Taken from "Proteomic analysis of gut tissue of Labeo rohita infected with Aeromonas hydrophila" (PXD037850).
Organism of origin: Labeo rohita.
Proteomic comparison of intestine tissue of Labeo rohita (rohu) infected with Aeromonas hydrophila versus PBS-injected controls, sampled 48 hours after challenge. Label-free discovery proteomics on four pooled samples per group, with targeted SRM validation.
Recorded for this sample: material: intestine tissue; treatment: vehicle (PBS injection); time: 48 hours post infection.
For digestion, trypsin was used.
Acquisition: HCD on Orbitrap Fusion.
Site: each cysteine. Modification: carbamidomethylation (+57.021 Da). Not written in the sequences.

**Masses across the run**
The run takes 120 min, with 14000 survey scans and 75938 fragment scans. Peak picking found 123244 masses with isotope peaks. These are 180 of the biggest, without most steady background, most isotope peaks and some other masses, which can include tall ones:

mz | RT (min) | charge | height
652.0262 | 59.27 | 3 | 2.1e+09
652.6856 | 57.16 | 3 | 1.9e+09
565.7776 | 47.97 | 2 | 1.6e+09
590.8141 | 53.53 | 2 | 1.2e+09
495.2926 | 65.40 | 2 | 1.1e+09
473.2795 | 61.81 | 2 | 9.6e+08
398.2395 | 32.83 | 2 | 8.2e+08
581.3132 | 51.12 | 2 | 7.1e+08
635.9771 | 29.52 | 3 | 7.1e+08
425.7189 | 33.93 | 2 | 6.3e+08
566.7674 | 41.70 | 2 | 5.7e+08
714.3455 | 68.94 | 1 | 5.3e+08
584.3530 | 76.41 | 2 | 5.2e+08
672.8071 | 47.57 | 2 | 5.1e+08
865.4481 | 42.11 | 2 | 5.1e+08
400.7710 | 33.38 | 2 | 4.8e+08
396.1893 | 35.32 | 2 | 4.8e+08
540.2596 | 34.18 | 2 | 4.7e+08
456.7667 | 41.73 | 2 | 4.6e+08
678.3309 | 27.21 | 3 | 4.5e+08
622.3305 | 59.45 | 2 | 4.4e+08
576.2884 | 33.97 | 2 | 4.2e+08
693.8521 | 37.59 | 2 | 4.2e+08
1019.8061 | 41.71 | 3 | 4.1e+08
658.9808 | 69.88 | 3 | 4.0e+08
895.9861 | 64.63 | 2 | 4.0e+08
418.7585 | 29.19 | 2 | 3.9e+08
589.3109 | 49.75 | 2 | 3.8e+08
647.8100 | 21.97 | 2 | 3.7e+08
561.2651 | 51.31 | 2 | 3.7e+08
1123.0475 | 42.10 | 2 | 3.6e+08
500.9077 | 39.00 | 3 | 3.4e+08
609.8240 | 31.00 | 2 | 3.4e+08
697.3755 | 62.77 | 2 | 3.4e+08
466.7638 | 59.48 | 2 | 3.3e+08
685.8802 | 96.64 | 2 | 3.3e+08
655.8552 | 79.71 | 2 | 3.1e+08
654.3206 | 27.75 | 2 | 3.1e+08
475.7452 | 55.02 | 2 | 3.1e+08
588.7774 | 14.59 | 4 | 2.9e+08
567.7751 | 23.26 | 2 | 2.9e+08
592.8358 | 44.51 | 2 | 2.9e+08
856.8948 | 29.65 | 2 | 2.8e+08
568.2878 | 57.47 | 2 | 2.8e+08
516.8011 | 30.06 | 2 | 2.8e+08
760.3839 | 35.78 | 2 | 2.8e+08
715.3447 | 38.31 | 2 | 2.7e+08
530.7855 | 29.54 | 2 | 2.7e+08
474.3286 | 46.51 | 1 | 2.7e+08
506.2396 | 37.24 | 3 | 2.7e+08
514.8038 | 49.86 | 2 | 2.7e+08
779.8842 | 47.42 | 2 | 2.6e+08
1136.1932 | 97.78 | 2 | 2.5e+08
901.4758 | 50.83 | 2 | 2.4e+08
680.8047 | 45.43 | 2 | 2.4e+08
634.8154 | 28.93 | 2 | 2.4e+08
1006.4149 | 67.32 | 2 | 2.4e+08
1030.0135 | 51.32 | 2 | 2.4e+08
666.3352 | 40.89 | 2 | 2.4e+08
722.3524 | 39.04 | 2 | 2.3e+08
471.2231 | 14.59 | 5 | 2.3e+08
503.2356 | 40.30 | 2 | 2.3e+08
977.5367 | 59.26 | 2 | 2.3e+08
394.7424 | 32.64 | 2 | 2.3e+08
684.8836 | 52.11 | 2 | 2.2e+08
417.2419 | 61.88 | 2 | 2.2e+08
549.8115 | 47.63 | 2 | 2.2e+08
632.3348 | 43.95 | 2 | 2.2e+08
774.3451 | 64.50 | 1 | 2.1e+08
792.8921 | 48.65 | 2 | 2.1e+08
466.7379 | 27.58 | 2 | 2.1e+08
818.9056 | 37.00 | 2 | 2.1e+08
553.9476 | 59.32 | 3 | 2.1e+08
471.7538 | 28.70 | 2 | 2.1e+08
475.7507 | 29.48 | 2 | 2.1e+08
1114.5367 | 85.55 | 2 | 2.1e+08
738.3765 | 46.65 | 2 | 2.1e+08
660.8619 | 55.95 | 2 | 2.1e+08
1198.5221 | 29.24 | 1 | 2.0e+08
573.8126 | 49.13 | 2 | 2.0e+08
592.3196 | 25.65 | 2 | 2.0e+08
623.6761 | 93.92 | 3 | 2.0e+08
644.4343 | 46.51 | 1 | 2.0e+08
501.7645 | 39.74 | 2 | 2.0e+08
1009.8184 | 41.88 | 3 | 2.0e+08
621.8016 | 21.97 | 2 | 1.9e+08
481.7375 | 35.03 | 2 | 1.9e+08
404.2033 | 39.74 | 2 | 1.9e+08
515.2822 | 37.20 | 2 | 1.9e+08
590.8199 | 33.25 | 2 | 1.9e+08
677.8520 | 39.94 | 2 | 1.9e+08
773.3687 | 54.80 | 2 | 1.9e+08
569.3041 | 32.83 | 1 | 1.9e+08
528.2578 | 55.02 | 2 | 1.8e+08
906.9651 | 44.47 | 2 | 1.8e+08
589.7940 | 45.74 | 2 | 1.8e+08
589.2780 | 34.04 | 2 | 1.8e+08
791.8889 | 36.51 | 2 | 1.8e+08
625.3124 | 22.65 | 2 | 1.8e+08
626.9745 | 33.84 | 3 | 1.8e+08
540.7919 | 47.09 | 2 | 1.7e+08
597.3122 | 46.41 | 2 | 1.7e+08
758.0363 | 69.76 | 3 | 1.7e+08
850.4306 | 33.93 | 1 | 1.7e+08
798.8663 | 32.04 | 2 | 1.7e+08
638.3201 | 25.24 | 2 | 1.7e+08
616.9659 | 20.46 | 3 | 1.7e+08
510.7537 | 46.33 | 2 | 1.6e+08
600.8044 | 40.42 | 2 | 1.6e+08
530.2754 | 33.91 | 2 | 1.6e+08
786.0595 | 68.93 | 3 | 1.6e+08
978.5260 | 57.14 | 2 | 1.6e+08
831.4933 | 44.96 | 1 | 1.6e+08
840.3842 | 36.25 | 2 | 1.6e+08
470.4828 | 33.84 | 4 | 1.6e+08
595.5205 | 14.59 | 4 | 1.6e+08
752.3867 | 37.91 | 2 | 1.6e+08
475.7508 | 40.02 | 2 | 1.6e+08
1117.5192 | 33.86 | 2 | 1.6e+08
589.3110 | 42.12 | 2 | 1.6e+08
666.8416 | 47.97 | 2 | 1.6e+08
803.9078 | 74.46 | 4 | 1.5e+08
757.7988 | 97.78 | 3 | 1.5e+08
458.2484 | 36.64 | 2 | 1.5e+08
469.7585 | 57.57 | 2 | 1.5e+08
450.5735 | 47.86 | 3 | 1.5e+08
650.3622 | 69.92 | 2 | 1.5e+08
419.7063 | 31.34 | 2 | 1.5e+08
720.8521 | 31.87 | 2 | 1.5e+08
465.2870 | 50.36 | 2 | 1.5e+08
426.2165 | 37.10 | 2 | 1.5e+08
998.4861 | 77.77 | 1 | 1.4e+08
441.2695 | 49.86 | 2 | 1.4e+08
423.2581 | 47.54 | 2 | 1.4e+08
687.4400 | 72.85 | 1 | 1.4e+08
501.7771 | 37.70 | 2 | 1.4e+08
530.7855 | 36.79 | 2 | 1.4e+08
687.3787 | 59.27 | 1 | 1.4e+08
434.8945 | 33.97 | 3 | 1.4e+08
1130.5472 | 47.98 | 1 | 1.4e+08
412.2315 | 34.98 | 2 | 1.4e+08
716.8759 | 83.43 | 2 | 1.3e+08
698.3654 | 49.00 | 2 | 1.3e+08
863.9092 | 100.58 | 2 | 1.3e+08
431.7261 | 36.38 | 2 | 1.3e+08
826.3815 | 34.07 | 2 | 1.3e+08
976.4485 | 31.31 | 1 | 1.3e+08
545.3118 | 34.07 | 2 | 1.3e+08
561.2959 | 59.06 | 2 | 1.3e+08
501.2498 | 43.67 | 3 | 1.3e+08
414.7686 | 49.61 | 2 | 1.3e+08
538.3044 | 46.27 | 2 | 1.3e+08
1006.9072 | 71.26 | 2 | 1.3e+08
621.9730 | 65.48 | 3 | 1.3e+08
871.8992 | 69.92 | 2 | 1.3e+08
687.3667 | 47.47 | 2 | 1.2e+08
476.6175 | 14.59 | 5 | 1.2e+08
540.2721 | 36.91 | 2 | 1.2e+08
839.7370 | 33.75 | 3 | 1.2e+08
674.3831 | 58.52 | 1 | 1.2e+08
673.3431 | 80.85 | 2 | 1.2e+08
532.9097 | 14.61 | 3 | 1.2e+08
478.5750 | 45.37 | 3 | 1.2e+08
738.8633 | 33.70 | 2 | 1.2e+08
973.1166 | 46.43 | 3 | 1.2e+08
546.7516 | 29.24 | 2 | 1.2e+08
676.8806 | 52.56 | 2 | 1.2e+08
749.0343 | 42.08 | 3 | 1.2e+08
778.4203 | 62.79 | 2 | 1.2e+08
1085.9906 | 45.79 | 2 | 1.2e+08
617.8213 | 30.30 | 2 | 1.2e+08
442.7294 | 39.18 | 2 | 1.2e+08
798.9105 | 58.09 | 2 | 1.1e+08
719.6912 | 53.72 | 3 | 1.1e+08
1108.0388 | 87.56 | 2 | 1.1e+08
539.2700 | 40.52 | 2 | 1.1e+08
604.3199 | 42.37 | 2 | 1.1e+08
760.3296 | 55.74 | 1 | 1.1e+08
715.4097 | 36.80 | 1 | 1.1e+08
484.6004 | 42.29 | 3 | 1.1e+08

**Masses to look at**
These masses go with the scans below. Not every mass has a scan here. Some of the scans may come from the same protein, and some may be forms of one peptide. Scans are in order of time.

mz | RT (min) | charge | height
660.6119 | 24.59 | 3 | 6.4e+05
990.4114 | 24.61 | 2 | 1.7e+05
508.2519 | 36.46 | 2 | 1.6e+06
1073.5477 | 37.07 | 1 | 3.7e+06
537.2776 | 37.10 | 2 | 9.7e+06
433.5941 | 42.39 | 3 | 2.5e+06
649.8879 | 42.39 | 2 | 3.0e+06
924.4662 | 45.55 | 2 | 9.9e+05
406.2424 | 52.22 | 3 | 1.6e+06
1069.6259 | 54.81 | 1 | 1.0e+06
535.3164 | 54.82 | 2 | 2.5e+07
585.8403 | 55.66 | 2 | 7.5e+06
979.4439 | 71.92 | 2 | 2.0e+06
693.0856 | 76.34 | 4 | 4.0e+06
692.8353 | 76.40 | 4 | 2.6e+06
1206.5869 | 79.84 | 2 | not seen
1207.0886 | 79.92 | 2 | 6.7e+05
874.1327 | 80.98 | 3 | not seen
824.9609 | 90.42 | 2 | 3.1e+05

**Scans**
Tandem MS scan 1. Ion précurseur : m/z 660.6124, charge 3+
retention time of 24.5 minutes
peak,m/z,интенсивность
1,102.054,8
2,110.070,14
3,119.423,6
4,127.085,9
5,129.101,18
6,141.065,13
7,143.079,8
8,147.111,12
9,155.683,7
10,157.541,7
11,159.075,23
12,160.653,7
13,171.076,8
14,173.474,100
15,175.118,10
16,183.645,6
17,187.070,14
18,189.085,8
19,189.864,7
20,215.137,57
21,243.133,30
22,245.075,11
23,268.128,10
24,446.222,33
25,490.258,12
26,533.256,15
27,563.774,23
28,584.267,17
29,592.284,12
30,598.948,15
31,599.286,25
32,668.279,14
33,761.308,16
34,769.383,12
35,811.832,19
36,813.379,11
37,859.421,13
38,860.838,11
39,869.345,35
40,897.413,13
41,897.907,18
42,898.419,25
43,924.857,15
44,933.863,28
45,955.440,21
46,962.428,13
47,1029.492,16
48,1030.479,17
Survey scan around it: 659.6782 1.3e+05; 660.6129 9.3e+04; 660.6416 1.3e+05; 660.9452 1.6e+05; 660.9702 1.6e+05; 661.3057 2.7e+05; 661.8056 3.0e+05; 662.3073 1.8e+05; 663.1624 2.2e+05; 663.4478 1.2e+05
Best hit: IEDTGEEDEDGEKSPSDK, 0.99
Identified fragments: imm E (102.054); y1-H2O (129.101); y1 (147.111); a2 (215.137); b2 (243.133); y4 (446.222); y5 (533.256); y12^2+ (668.279); y14^2+ (761.308); y15^2+ (811.832); y16-NH3^2+ (860.838); y16^2+ (869.345); y17-H2O^2+ (924.857); y17^2+ (933.863); y9 (962.428)

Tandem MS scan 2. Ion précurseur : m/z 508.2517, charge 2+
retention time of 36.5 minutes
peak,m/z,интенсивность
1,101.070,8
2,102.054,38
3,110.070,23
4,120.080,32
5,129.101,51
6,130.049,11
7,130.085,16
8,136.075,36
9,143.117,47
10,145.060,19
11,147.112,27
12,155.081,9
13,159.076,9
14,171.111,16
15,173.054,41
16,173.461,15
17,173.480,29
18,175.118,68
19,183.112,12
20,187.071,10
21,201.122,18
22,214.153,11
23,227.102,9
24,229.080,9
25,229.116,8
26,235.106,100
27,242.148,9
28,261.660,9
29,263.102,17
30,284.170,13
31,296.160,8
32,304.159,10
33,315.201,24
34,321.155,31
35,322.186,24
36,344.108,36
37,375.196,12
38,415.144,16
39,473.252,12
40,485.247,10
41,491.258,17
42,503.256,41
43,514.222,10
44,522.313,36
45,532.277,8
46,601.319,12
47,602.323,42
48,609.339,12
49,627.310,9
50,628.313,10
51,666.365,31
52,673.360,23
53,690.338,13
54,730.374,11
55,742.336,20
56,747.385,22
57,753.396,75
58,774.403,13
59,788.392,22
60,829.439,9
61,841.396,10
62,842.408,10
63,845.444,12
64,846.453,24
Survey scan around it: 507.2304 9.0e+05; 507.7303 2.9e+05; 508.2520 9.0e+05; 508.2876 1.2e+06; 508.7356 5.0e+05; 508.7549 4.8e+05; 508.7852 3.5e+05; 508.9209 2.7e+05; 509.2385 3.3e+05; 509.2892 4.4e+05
Best hit: DFSGSPLHR, 0.99
Identified fragments: imm H (110.070); imm F (120.080); y1 (175.118); a2 (235.106); y4^2+ (261.660); b2 (263.102); y4 (522.313); y5 (609.339); y6 (666.365); y7 (753.396)

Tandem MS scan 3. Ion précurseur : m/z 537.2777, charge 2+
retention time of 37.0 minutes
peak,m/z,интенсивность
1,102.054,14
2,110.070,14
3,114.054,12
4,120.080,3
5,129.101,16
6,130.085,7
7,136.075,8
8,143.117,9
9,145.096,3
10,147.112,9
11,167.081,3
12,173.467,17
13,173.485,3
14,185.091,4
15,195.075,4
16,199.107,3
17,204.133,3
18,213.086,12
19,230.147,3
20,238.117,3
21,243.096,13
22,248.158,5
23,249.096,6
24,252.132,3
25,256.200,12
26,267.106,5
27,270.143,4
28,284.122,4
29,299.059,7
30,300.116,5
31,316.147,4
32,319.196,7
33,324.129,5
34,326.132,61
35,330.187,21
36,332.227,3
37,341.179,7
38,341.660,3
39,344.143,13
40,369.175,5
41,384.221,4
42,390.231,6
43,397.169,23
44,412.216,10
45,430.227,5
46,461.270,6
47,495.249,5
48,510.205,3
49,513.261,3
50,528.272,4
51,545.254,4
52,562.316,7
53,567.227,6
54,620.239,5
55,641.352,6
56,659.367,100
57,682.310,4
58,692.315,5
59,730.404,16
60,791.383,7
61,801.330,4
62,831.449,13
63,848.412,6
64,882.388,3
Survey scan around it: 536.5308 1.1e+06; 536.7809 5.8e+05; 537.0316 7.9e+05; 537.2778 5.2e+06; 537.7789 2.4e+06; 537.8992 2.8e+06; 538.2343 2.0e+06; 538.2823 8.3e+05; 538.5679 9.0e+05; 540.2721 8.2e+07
Best hit: (+42.01)-AETAPTAAATK, 0.99
Identified fragments: imm E (102.054); b1 (114.054); y1-H2O (129.101); y1-NH3 (130.085); y1 (147.112); internal PT (199.107); y2-H2O (230.147); b2 (243.096); y2 (248.158); internal TAP-H2O (252.132); internal TAP (270.143); a3 (316.147); y3 (319.196); b3-H2O (326.132); y7^2+ (330.187); internal APTA (341.179); b3 (344.143); y4 (390.231); b4-H2O (397.169); internal PTAAA (412.216); y5 (461.270); internal PTAAAT (513.261); prec-H2O^2+ (528.272); y6 (562.316); y7-H2O (641.352); y7 (659.367); y8 (730.404); y9 (831.449)

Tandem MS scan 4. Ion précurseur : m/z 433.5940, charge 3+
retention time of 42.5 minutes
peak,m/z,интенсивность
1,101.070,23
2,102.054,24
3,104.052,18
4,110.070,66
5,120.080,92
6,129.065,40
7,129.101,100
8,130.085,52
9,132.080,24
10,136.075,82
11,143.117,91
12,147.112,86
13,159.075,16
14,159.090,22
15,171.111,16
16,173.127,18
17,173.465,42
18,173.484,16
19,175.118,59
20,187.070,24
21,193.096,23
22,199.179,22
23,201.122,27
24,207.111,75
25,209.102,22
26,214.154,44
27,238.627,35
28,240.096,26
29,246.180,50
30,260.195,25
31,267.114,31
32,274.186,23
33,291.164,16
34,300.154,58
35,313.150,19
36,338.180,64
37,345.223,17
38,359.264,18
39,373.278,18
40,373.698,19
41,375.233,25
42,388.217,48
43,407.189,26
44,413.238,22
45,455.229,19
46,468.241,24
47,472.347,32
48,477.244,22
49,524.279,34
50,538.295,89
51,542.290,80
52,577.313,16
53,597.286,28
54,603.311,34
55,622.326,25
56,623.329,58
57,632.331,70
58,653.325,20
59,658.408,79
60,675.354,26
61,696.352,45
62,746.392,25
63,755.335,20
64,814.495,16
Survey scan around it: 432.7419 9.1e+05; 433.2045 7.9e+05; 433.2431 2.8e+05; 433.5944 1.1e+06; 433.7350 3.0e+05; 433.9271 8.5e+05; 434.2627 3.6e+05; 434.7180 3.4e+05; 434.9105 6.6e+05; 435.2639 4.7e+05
Best hit: KTTGPGVGELIVK, 0.99
Identified fragments: imm E (102.054); y1-H2O (129.101); y1-NH3 (130.085); y1 (147.112); y2 (246.180); internal GEL (300.154); internal TGPG (313.150); y3 (359.264); b4 (388.217); internal GELI (413.238); b5-NH3 (468.241); y4 (472.347); b6-H2O (524.279); b6 (542.290); y6 (658.408); y8 (814.495)

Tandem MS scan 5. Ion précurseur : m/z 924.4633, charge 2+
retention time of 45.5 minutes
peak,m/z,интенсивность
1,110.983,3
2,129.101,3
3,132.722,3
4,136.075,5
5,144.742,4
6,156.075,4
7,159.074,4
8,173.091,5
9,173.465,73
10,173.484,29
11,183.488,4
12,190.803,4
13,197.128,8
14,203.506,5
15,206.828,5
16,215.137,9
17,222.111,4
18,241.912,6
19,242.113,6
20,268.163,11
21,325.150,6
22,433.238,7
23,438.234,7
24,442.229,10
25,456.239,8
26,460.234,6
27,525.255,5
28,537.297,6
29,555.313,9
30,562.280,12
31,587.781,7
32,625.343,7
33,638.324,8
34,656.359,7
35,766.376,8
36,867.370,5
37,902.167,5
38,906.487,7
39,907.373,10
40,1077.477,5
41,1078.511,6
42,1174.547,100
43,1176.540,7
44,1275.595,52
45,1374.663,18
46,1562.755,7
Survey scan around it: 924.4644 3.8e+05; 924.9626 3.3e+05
Best hit: LTASTVTPTGEEVETGQK, 0.90
Identified fragments: y1-H2O (129.101); internal AS (159.074); internal TA (173.091); b2-H2O (197.128); b2 (215.137); b3-H2O (268.163); y4 (433.238); b5-H2O (456.239); b6-H2O (555.313); y5 (562.280); y11^2+ (587.781); b7-H2O (656.359); y11 (1174.547); y12 (1275.595); y13 (1374.663); y15 (1562.755)

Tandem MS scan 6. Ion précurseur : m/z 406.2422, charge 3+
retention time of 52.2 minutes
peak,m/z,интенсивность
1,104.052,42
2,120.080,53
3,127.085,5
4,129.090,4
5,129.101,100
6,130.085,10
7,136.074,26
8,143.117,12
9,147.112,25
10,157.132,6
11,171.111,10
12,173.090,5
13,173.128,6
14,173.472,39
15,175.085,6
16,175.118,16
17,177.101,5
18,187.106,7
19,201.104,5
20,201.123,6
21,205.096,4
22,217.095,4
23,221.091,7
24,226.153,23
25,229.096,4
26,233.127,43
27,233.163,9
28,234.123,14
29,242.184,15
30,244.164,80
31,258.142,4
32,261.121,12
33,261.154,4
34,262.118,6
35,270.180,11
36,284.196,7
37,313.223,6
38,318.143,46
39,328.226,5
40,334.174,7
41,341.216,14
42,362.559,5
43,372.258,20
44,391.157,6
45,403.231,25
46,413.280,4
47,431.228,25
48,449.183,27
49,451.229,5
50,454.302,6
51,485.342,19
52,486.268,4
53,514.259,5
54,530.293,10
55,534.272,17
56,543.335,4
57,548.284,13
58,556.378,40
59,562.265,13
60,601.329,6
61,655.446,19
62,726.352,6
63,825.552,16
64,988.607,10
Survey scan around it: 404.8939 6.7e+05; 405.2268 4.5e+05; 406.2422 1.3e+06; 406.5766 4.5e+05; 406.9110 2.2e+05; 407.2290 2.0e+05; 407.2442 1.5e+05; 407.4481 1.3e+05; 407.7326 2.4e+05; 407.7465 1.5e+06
Best hit: MPYGIVALKPK, 0.99
Identified fragments: imm M (104.052); y1-H2O (129.101); y1-NH3 (130.085); imm Y (136.074); y1 (147.112); a2 (201.104); y2-H2O (226.153); b2 (229.096); y2 (244.164); y5-NH3^2+ (270.180); internal IVA (284.196); internal ALK (313.223); internal PYG (318.143); y6^2+ (328.226); internal YGI (334.174); internal GIVA (341.216); y10^3+ (362.559); y3 (372.258); y8^2+ (413.280); internal PYGI (431.228); b4 (449.183); y4 (485.342); internal PYGIV (530.293); a5 (534.272); y10^2+ (543.335); y5 (556.378); b5 (562.265); internal PYGIVA (601.329); y6 (655.446); y8 (825.552); y9 (988.607)

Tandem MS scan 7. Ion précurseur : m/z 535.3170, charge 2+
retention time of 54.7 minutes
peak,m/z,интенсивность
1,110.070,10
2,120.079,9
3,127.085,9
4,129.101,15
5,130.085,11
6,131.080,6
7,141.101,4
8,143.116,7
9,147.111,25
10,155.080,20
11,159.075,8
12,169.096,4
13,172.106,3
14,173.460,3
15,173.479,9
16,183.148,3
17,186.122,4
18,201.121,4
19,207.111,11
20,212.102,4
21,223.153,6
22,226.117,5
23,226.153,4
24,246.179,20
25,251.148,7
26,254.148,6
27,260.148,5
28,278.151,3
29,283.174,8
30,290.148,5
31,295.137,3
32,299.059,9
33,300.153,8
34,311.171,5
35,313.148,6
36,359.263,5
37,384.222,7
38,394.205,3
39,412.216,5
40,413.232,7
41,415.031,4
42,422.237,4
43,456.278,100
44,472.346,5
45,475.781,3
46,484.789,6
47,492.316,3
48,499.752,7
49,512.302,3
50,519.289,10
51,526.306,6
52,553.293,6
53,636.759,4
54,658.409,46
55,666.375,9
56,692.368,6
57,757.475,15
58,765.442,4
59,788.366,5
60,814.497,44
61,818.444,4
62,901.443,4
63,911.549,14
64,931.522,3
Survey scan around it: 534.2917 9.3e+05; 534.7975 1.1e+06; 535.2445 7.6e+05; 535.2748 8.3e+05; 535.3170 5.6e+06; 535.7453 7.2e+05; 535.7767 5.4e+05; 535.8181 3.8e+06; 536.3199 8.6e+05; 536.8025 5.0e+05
Against scan 4, the neutral mass is about 229.14 Da lighter. The peaks in common include that scan's y1, y2, y3, y4, y6 and y8. Moved by the same mass: that scan's b4 to 159.075 (b2 here), b6 to 313.148 (b4 here).
Best hit: TGPGVGELIVK, 0.99
Identified fragments: internal GP-CO (127.085); y1-H2O (129.101); y1-NH3 (130.085); a2 (131.080); y1 (147.111); internal GP (155.080); b2 (159.075); internal GPG (212.102); y2 (246.179); internal PGV (254.148); b4-H2O (295.137); internal GEL (300.153); internal GPGV (311.171); b4 (313.148); y3 (359.263); a5 (384.222); b5-H2O (394.205); b5 (412.216); y9^2+ (456.278); y4 (472.346); y10-H2O^2+ (475.781); y10^2+ (484.789); prec-H2O^2+ (526.306); internal PGVGEL (553.293); y6 (658.409); y7 (757.475); y8 (814.497); y9 (911.549)

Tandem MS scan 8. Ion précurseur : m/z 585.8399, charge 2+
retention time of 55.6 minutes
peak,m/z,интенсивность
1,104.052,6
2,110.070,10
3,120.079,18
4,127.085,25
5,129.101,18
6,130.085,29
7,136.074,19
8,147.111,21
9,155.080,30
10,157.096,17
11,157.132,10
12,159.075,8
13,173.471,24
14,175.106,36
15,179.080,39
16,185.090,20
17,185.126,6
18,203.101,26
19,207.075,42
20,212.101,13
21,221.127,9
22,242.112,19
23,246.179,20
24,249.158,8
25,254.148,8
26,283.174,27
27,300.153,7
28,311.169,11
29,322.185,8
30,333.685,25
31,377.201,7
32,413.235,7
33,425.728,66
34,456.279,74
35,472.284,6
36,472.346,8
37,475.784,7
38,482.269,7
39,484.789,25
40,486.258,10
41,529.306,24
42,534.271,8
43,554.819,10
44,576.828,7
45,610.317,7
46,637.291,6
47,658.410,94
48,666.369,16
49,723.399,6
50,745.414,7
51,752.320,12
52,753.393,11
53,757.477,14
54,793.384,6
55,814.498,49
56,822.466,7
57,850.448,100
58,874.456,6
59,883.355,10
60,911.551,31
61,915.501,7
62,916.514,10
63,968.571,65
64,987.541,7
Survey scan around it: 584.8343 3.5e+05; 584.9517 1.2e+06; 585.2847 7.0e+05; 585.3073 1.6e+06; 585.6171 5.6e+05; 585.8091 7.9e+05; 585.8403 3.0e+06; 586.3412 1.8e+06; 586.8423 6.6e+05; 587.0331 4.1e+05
Compared with scan 7, the neutral mass is about 101.05 Da heavier. The peaks in common include that scan's y2, y4, y6, y7, y8, y9, y9^2+ and y10^2+.
Best hit: TTGPGVGELIVK, 0.99
Identified fragments: internal GP-CO (127.085); y1-H2O (129.101); y1-NH3 (130.085); y1 (147.111); internal GP (155.080); internal GV (157.096); internal TG (159.075); a2 (175.106); b2-H2O (185.090); b2 (203.101); internal GPG (212.101); b3-H2O (242.112); y2 (246.179); internal PGV (254.148); internal GEL (300.153); internal GPGV (311.169); internal GELI (413.235); y9^2+ (456.279); y4 (472.346); y10-H2O^2+ (475.784); y10^2+ (484.789); prec-H2O^2+ (576.828); y6 (658.410); y7 (757.477); y8 (814.498); y9 (911.551); y10 (968.571)

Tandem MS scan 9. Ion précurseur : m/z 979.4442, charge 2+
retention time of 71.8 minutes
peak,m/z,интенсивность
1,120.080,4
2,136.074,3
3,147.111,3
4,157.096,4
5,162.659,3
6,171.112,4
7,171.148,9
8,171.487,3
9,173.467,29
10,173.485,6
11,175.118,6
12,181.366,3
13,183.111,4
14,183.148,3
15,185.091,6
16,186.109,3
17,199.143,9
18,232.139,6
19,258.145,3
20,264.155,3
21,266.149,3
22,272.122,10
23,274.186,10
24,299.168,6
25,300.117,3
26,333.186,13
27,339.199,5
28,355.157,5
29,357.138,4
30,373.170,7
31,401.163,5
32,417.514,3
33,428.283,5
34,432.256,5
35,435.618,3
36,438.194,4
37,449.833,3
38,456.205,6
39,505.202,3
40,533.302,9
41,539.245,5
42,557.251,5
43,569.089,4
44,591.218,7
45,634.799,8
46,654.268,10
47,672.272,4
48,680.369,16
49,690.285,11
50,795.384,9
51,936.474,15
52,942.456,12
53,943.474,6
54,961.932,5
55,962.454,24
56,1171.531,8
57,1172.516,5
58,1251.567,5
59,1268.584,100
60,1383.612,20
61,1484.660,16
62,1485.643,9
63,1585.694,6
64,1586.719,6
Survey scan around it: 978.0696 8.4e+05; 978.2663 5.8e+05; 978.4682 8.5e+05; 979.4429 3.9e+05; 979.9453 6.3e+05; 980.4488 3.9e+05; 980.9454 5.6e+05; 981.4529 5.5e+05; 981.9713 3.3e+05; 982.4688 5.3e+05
Best hit: VGDTTTDPNDFDFTVTGR, 0.99
Identified fragments: imm F (120.080); b2 (157.096); y1 (175.118); y2 (232.139); internal VTG (258.145); b3 (272.122); y3 (333.186); b4-H2O (355.157); b4 (373.170); y4 (432.256); b5-H2O (456.205); y5 (533.302); b6-H2O (557.251); y11^2+ (634.799); b7-H2O (672.272); y6 (680.369); b7 (690.285); y8 (942.456); y10 (1171.531); y11-NH3 (1251.567); y11 (1268.584); y12 (1383.612); y13 (1484.660); y14 (1585.694)

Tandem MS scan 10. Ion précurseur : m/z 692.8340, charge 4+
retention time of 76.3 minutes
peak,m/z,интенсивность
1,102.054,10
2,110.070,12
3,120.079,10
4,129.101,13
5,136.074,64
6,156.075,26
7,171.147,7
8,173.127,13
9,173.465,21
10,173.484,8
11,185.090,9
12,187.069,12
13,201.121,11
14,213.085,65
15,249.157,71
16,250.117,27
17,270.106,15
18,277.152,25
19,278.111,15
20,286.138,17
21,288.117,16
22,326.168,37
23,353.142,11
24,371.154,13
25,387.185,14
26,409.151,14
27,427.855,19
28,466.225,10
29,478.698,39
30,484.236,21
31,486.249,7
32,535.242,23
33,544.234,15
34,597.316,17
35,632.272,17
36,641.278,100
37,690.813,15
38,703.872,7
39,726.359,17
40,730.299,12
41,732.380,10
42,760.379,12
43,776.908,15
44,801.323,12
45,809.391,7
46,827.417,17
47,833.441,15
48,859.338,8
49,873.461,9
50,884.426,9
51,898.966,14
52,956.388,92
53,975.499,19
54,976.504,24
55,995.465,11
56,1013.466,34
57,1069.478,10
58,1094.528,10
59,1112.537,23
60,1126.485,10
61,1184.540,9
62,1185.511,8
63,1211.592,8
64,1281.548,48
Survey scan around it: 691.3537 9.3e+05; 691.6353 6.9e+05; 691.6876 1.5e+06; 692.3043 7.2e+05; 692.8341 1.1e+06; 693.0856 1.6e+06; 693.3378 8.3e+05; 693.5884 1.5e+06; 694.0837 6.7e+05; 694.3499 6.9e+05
Best hit: LYPGDTILETGEVVPDLPEADGHGHH, 0.90
Identified fragments: imm E (102.054); imm H (110.070); imm Y (136.074); y1 (156.075); internal PD-CO (185.090); internal GE (187.069); internal PD (213.085); a2 (249.157); internal PGD (270.106); b2 (277.152); internal GEV (286.138); internal ETG (288.117); internal PDL (326.168); internal PGDT (371.154); internal GDTI (387.185); y12^3+ (427.855); y9^2+ (478.698); internal PGDTI (484.236); y10^2+ (535.242); y5 (544.234); internal PGDTIL (597.316); y12-H2O^2+ (632.272); y12^2+ (641.278); y13^2+ (690.813); y7 (730.299); b7 (760.379); y8 (859.338); b8 (873.461); y9 (956.388); y10 (1069.478); y12 (1281.548)

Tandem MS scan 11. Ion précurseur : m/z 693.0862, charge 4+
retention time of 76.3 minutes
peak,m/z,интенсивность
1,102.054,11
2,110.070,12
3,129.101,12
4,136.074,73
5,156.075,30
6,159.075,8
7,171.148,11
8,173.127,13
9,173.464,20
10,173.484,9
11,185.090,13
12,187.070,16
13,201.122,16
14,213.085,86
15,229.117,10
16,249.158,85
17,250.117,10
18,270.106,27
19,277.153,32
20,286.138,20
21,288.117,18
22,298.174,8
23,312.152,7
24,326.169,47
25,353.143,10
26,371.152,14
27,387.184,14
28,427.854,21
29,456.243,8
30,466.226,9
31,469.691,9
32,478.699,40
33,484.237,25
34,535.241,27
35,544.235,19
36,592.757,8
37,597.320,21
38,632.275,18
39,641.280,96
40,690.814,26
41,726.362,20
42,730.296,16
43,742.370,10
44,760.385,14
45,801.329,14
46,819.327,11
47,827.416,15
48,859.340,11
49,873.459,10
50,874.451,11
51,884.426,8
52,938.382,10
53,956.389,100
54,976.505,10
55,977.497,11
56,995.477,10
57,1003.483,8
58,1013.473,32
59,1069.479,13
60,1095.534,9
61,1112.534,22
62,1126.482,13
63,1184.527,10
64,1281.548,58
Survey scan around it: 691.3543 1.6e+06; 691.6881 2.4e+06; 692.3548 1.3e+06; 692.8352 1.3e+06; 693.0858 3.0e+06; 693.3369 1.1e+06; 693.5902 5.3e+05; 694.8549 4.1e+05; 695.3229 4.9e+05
Best hit: LYPGDTILETGEVVPDLPEADGHGHH picked at isotope +1, 0.90
Identified fragments: imm E (102.054); imm H (110.070); imm Y (136.074); y1 (156.075); internal TG (159.075); internal PD-CO (185.090); internal GE (187.070); internal EV-CO (201.122); internal PD (213.085); internal EV (229.117); a2 (249.158); internal PGD (270.106); b2 (277.153); internal GEV (286.138); internal ETG (288.117); internal VPD (312.152); internal PDL (326.169); internal PGDT (371.152); internal GDTI (387.184); y12^3+ (427.854); y9-H2O^2+ (469.691); y9^2+ (478.699); internal PGDTI (484.237); y10^2+ (535.241); y5 (544.235); y11^2+ (592.757); internal PGDTIL (597.320); y12-H2O^2+ (632.275); y12^2+ (641.280); y13^2+ (690.814); y7 (730.296); b7-H2O (742.370); b7 (760.385); y8 (859.340); b8 (873.459); y9-H2O (938.382); y9 (956.389); y10 (1069.479); y12 (1281.548)

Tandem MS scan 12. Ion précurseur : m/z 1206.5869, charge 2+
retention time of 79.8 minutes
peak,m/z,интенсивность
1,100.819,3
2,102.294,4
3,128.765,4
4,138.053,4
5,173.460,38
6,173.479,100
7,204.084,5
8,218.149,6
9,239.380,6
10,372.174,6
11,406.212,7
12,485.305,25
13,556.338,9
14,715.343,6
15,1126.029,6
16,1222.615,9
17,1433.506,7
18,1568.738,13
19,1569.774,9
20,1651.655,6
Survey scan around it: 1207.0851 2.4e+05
Best hit: ETLEELEGSTTSTTETFAPGIAK, 0.60
Identified fragments: y2 (218.149); y5 (485.305); y6 (556.338); b6 (715.343); y12 (1222.615)

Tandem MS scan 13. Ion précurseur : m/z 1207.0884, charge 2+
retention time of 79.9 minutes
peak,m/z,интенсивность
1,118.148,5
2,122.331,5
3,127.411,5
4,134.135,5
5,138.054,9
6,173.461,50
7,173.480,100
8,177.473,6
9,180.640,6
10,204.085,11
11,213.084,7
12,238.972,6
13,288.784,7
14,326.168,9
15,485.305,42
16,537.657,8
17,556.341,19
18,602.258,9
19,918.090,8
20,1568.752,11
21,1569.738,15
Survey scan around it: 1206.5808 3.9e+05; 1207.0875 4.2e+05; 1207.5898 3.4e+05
Best hit: ETLEELEGSTTSTTETFAPGIAK picked at isotope +1, 0.60
Identified fragments: b2-H2O (213.084); b3-H2O (326.168); y5 (485.305); y6 (556.341); b5 (602.258); y16 (1568.752)

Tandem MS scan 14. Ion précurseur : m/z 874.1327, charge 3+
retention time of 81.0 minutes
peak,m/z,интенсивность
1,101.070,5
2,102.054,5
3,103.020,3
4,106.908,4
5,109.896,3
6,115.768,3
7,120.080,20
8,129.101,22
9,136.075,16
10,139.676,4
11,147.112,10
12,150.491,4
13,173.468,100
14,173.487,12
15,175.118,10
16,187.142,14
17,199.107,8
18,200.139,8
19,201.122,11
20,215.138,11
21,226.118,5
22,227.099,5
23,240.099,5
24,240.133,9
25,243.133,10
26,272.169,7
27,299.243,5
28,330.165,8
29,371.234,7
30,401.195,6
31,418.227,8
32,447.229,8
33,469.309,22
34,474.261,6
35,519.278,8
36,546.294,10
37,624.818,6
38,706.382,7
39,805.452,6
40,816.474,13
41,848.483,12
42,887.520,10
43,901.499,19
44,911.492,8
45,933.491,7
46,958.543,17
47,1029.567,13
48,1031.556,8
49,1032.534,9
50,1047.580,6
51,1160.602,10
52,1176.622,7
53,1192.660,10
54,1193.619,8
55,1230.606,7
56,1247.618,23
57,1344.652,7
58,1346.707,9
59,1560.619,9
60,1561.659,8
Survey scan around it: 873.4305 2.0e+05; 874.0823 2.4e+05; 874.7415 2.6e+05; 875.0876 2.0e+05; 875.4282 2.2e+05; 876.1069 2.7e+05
Best hit: KPAAASQSAVGTGSAAAYAAAAILTAEAK picked at isotope +2, 0.90
Identified fragments: imm Q (101.070); imm E (102.054); y1-H2O (129.101); imm Y (136.075); y1 (147.112); y2-H2O (200.139); y2-NH3 (201.122); y3-NH3 (330.165); y4 (418.227); y5 (519.278); y8 (816.474); y9 (887.520); b10 (911.492); y10 (958.543); y12 (1192.660)

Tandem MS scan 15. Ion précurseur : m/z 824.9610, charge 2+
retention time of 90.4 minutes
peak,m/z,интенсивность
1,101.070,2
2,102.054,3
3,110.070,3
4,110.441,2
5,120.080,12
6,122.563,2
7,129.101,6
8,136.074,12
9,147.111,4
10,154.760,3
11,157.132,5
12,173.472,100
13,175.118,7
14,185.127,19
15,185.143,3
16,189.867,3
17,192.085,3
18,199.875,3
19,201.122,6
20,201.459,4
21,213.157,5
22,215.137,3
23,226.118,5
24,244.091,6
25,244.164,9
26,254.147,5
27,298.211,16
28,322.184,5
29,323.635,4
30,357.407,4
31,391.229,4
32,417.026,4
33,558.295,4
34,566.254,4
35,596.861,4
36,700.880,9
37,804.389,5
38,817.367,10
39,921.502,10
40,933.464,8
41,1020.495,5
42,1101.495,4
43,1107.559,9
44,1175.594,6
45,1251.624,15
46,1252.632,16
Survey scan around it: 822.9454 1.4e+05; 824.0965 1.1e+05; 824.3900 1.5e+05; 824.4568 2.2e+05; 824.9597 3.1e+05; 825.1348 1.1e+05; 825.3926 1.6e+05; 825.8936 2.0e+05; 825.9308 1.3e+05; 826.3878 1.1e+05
Best hit: LALVGSWGTTGLTFPK picked at isotope +1, 0.90
Identified fragments: imm F (120.080); y1-H2O (129.101); y1 (147.111); a2 (157.132); b2 (185.127); y2 (244.164); b3 (298.211); y3 (391.229); y9 (921.502); y10 (1107.559); y12 (1251.624); y12 M+1 (1252.632)

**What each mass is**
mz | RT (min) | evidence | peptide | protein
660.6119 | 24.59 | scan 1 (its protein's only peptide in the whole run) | IEDTGEEDEDGEKSPSDK | protein disulfide-isomerase (A0ABQ8LF51) (rests on one peptide)
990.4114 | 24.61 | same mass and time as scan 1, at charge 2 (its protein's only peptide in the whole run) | IEDTGEEDEDGEKSPSDK | protein disulfide-isomerase (A0ABQ8LF51) (rests on one peptide)
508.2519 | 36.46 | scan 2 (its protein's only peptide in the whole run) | DFSGSPLHR | Polypyrimidine tract-binding 3-like protein (A0A498MXH7) (rests on one peptide)
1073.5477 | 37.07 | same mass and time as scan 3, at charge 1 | (+42.01)-AETAPTAAATK | a variant or close relative of Histone H1 (A0A498MX99)
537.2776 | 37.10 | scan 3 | (+42.01)-AETAPTAAATK | a variant or close relative of Histone H1 (A0A498MX99)
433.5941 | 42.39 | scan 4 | KTTGPGVGELIVK | Histone H1 (A0A498MX99)
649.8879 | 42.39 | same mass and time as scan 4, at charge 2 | KTTGPGVGELIVK | Histone H1 (A0A498MX99)
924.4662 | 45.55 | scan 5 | LTASTVTPTGEEVETGQK | Methyl-CpG-binding protein 2 (A0ABQ8MH50)
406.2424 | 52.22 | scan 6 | MPYGIVALKPK | NADH dehydrogenase [ubiquinone] 1 beta subcomplex subunit 6 (A0A498N6U0)
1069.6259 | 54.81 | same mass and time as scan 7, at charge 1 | TGPGVGELIVK | Histone H1 (A0A498MX99)
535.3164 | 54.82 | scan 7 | TGPGVGELIVK | Histone H1 (A0A498MX99)
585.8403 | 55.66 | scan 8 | TTGPGVGELIVK | Histone H1 (A0A498MX99)
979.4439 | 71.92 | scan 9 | VGDTTTDPNDFDFTVTGR | Methyl-CpG-binding protein 2 (A0ABQ8MH50)
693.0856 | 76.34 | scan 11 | LYPGDTILETGEVVPDLPEADGHGHH picked at isotope +1 | NADH dehydrogenase [ubiquinone] 1 beta subcomplex subunit 6 (A0A498N6U0)
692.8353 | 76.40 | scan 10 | LYPGDTILETGEVVPDLPEADGHGHH | NADH dehydrogenase [ubiquinone] 1 beta subcomplex subunit 6 (A0A498N6U0)
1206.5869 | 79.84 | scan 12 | ETLEELEGSTTSTTETFAPGIAK (uncertain) | Methyl-CpG-binding protein 2 (A0ABQ8MH50), if the peptide is right
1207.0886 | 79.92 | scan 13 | ETLEELEGSTTSTTETFAPGIAK picked at isotope +1 (uncertain) | Methyl-CpG-binding protein 2 (A0ABQ8MH50), if the peptide is right
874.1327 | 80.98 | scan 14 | KPAAASQSAVGTGSAAAYAAAAILTAEAK picked at isotope +2 | Methyl-CpG-binding protein 2 (A0ABQ8MH50)
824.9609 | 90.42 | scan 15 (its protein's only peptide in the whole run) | LALVGSWGTTGLTFPK picked at isotope +1 | Dysferlin isoform X5 (A0A498MY48) (rests on one peptide)

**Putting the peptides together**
- Scans 3, 4, 7 and 8: 4 peptides of Histone H1 (ROHU_006938, A0A498MX99) or of its close relatives.
- Scans 5, 9 and 14: 3 peptides of Methyl-CpG-binding protein 2 (H4Q32_007810, A0ABQ8MH50). These scans cover residues 159-176, 276-304 and 354-371 of its 542 residues. Scans 12 and 13 may belong here too.
- Scans 6, 10 and 11: 2 peptides of NADH dehydrogenase [ubiquinone] 1 beta subcomplex subunit 6 (ROHU_017885, A0A498N6U0). These scans cover residues 93-129 of its 129 residues.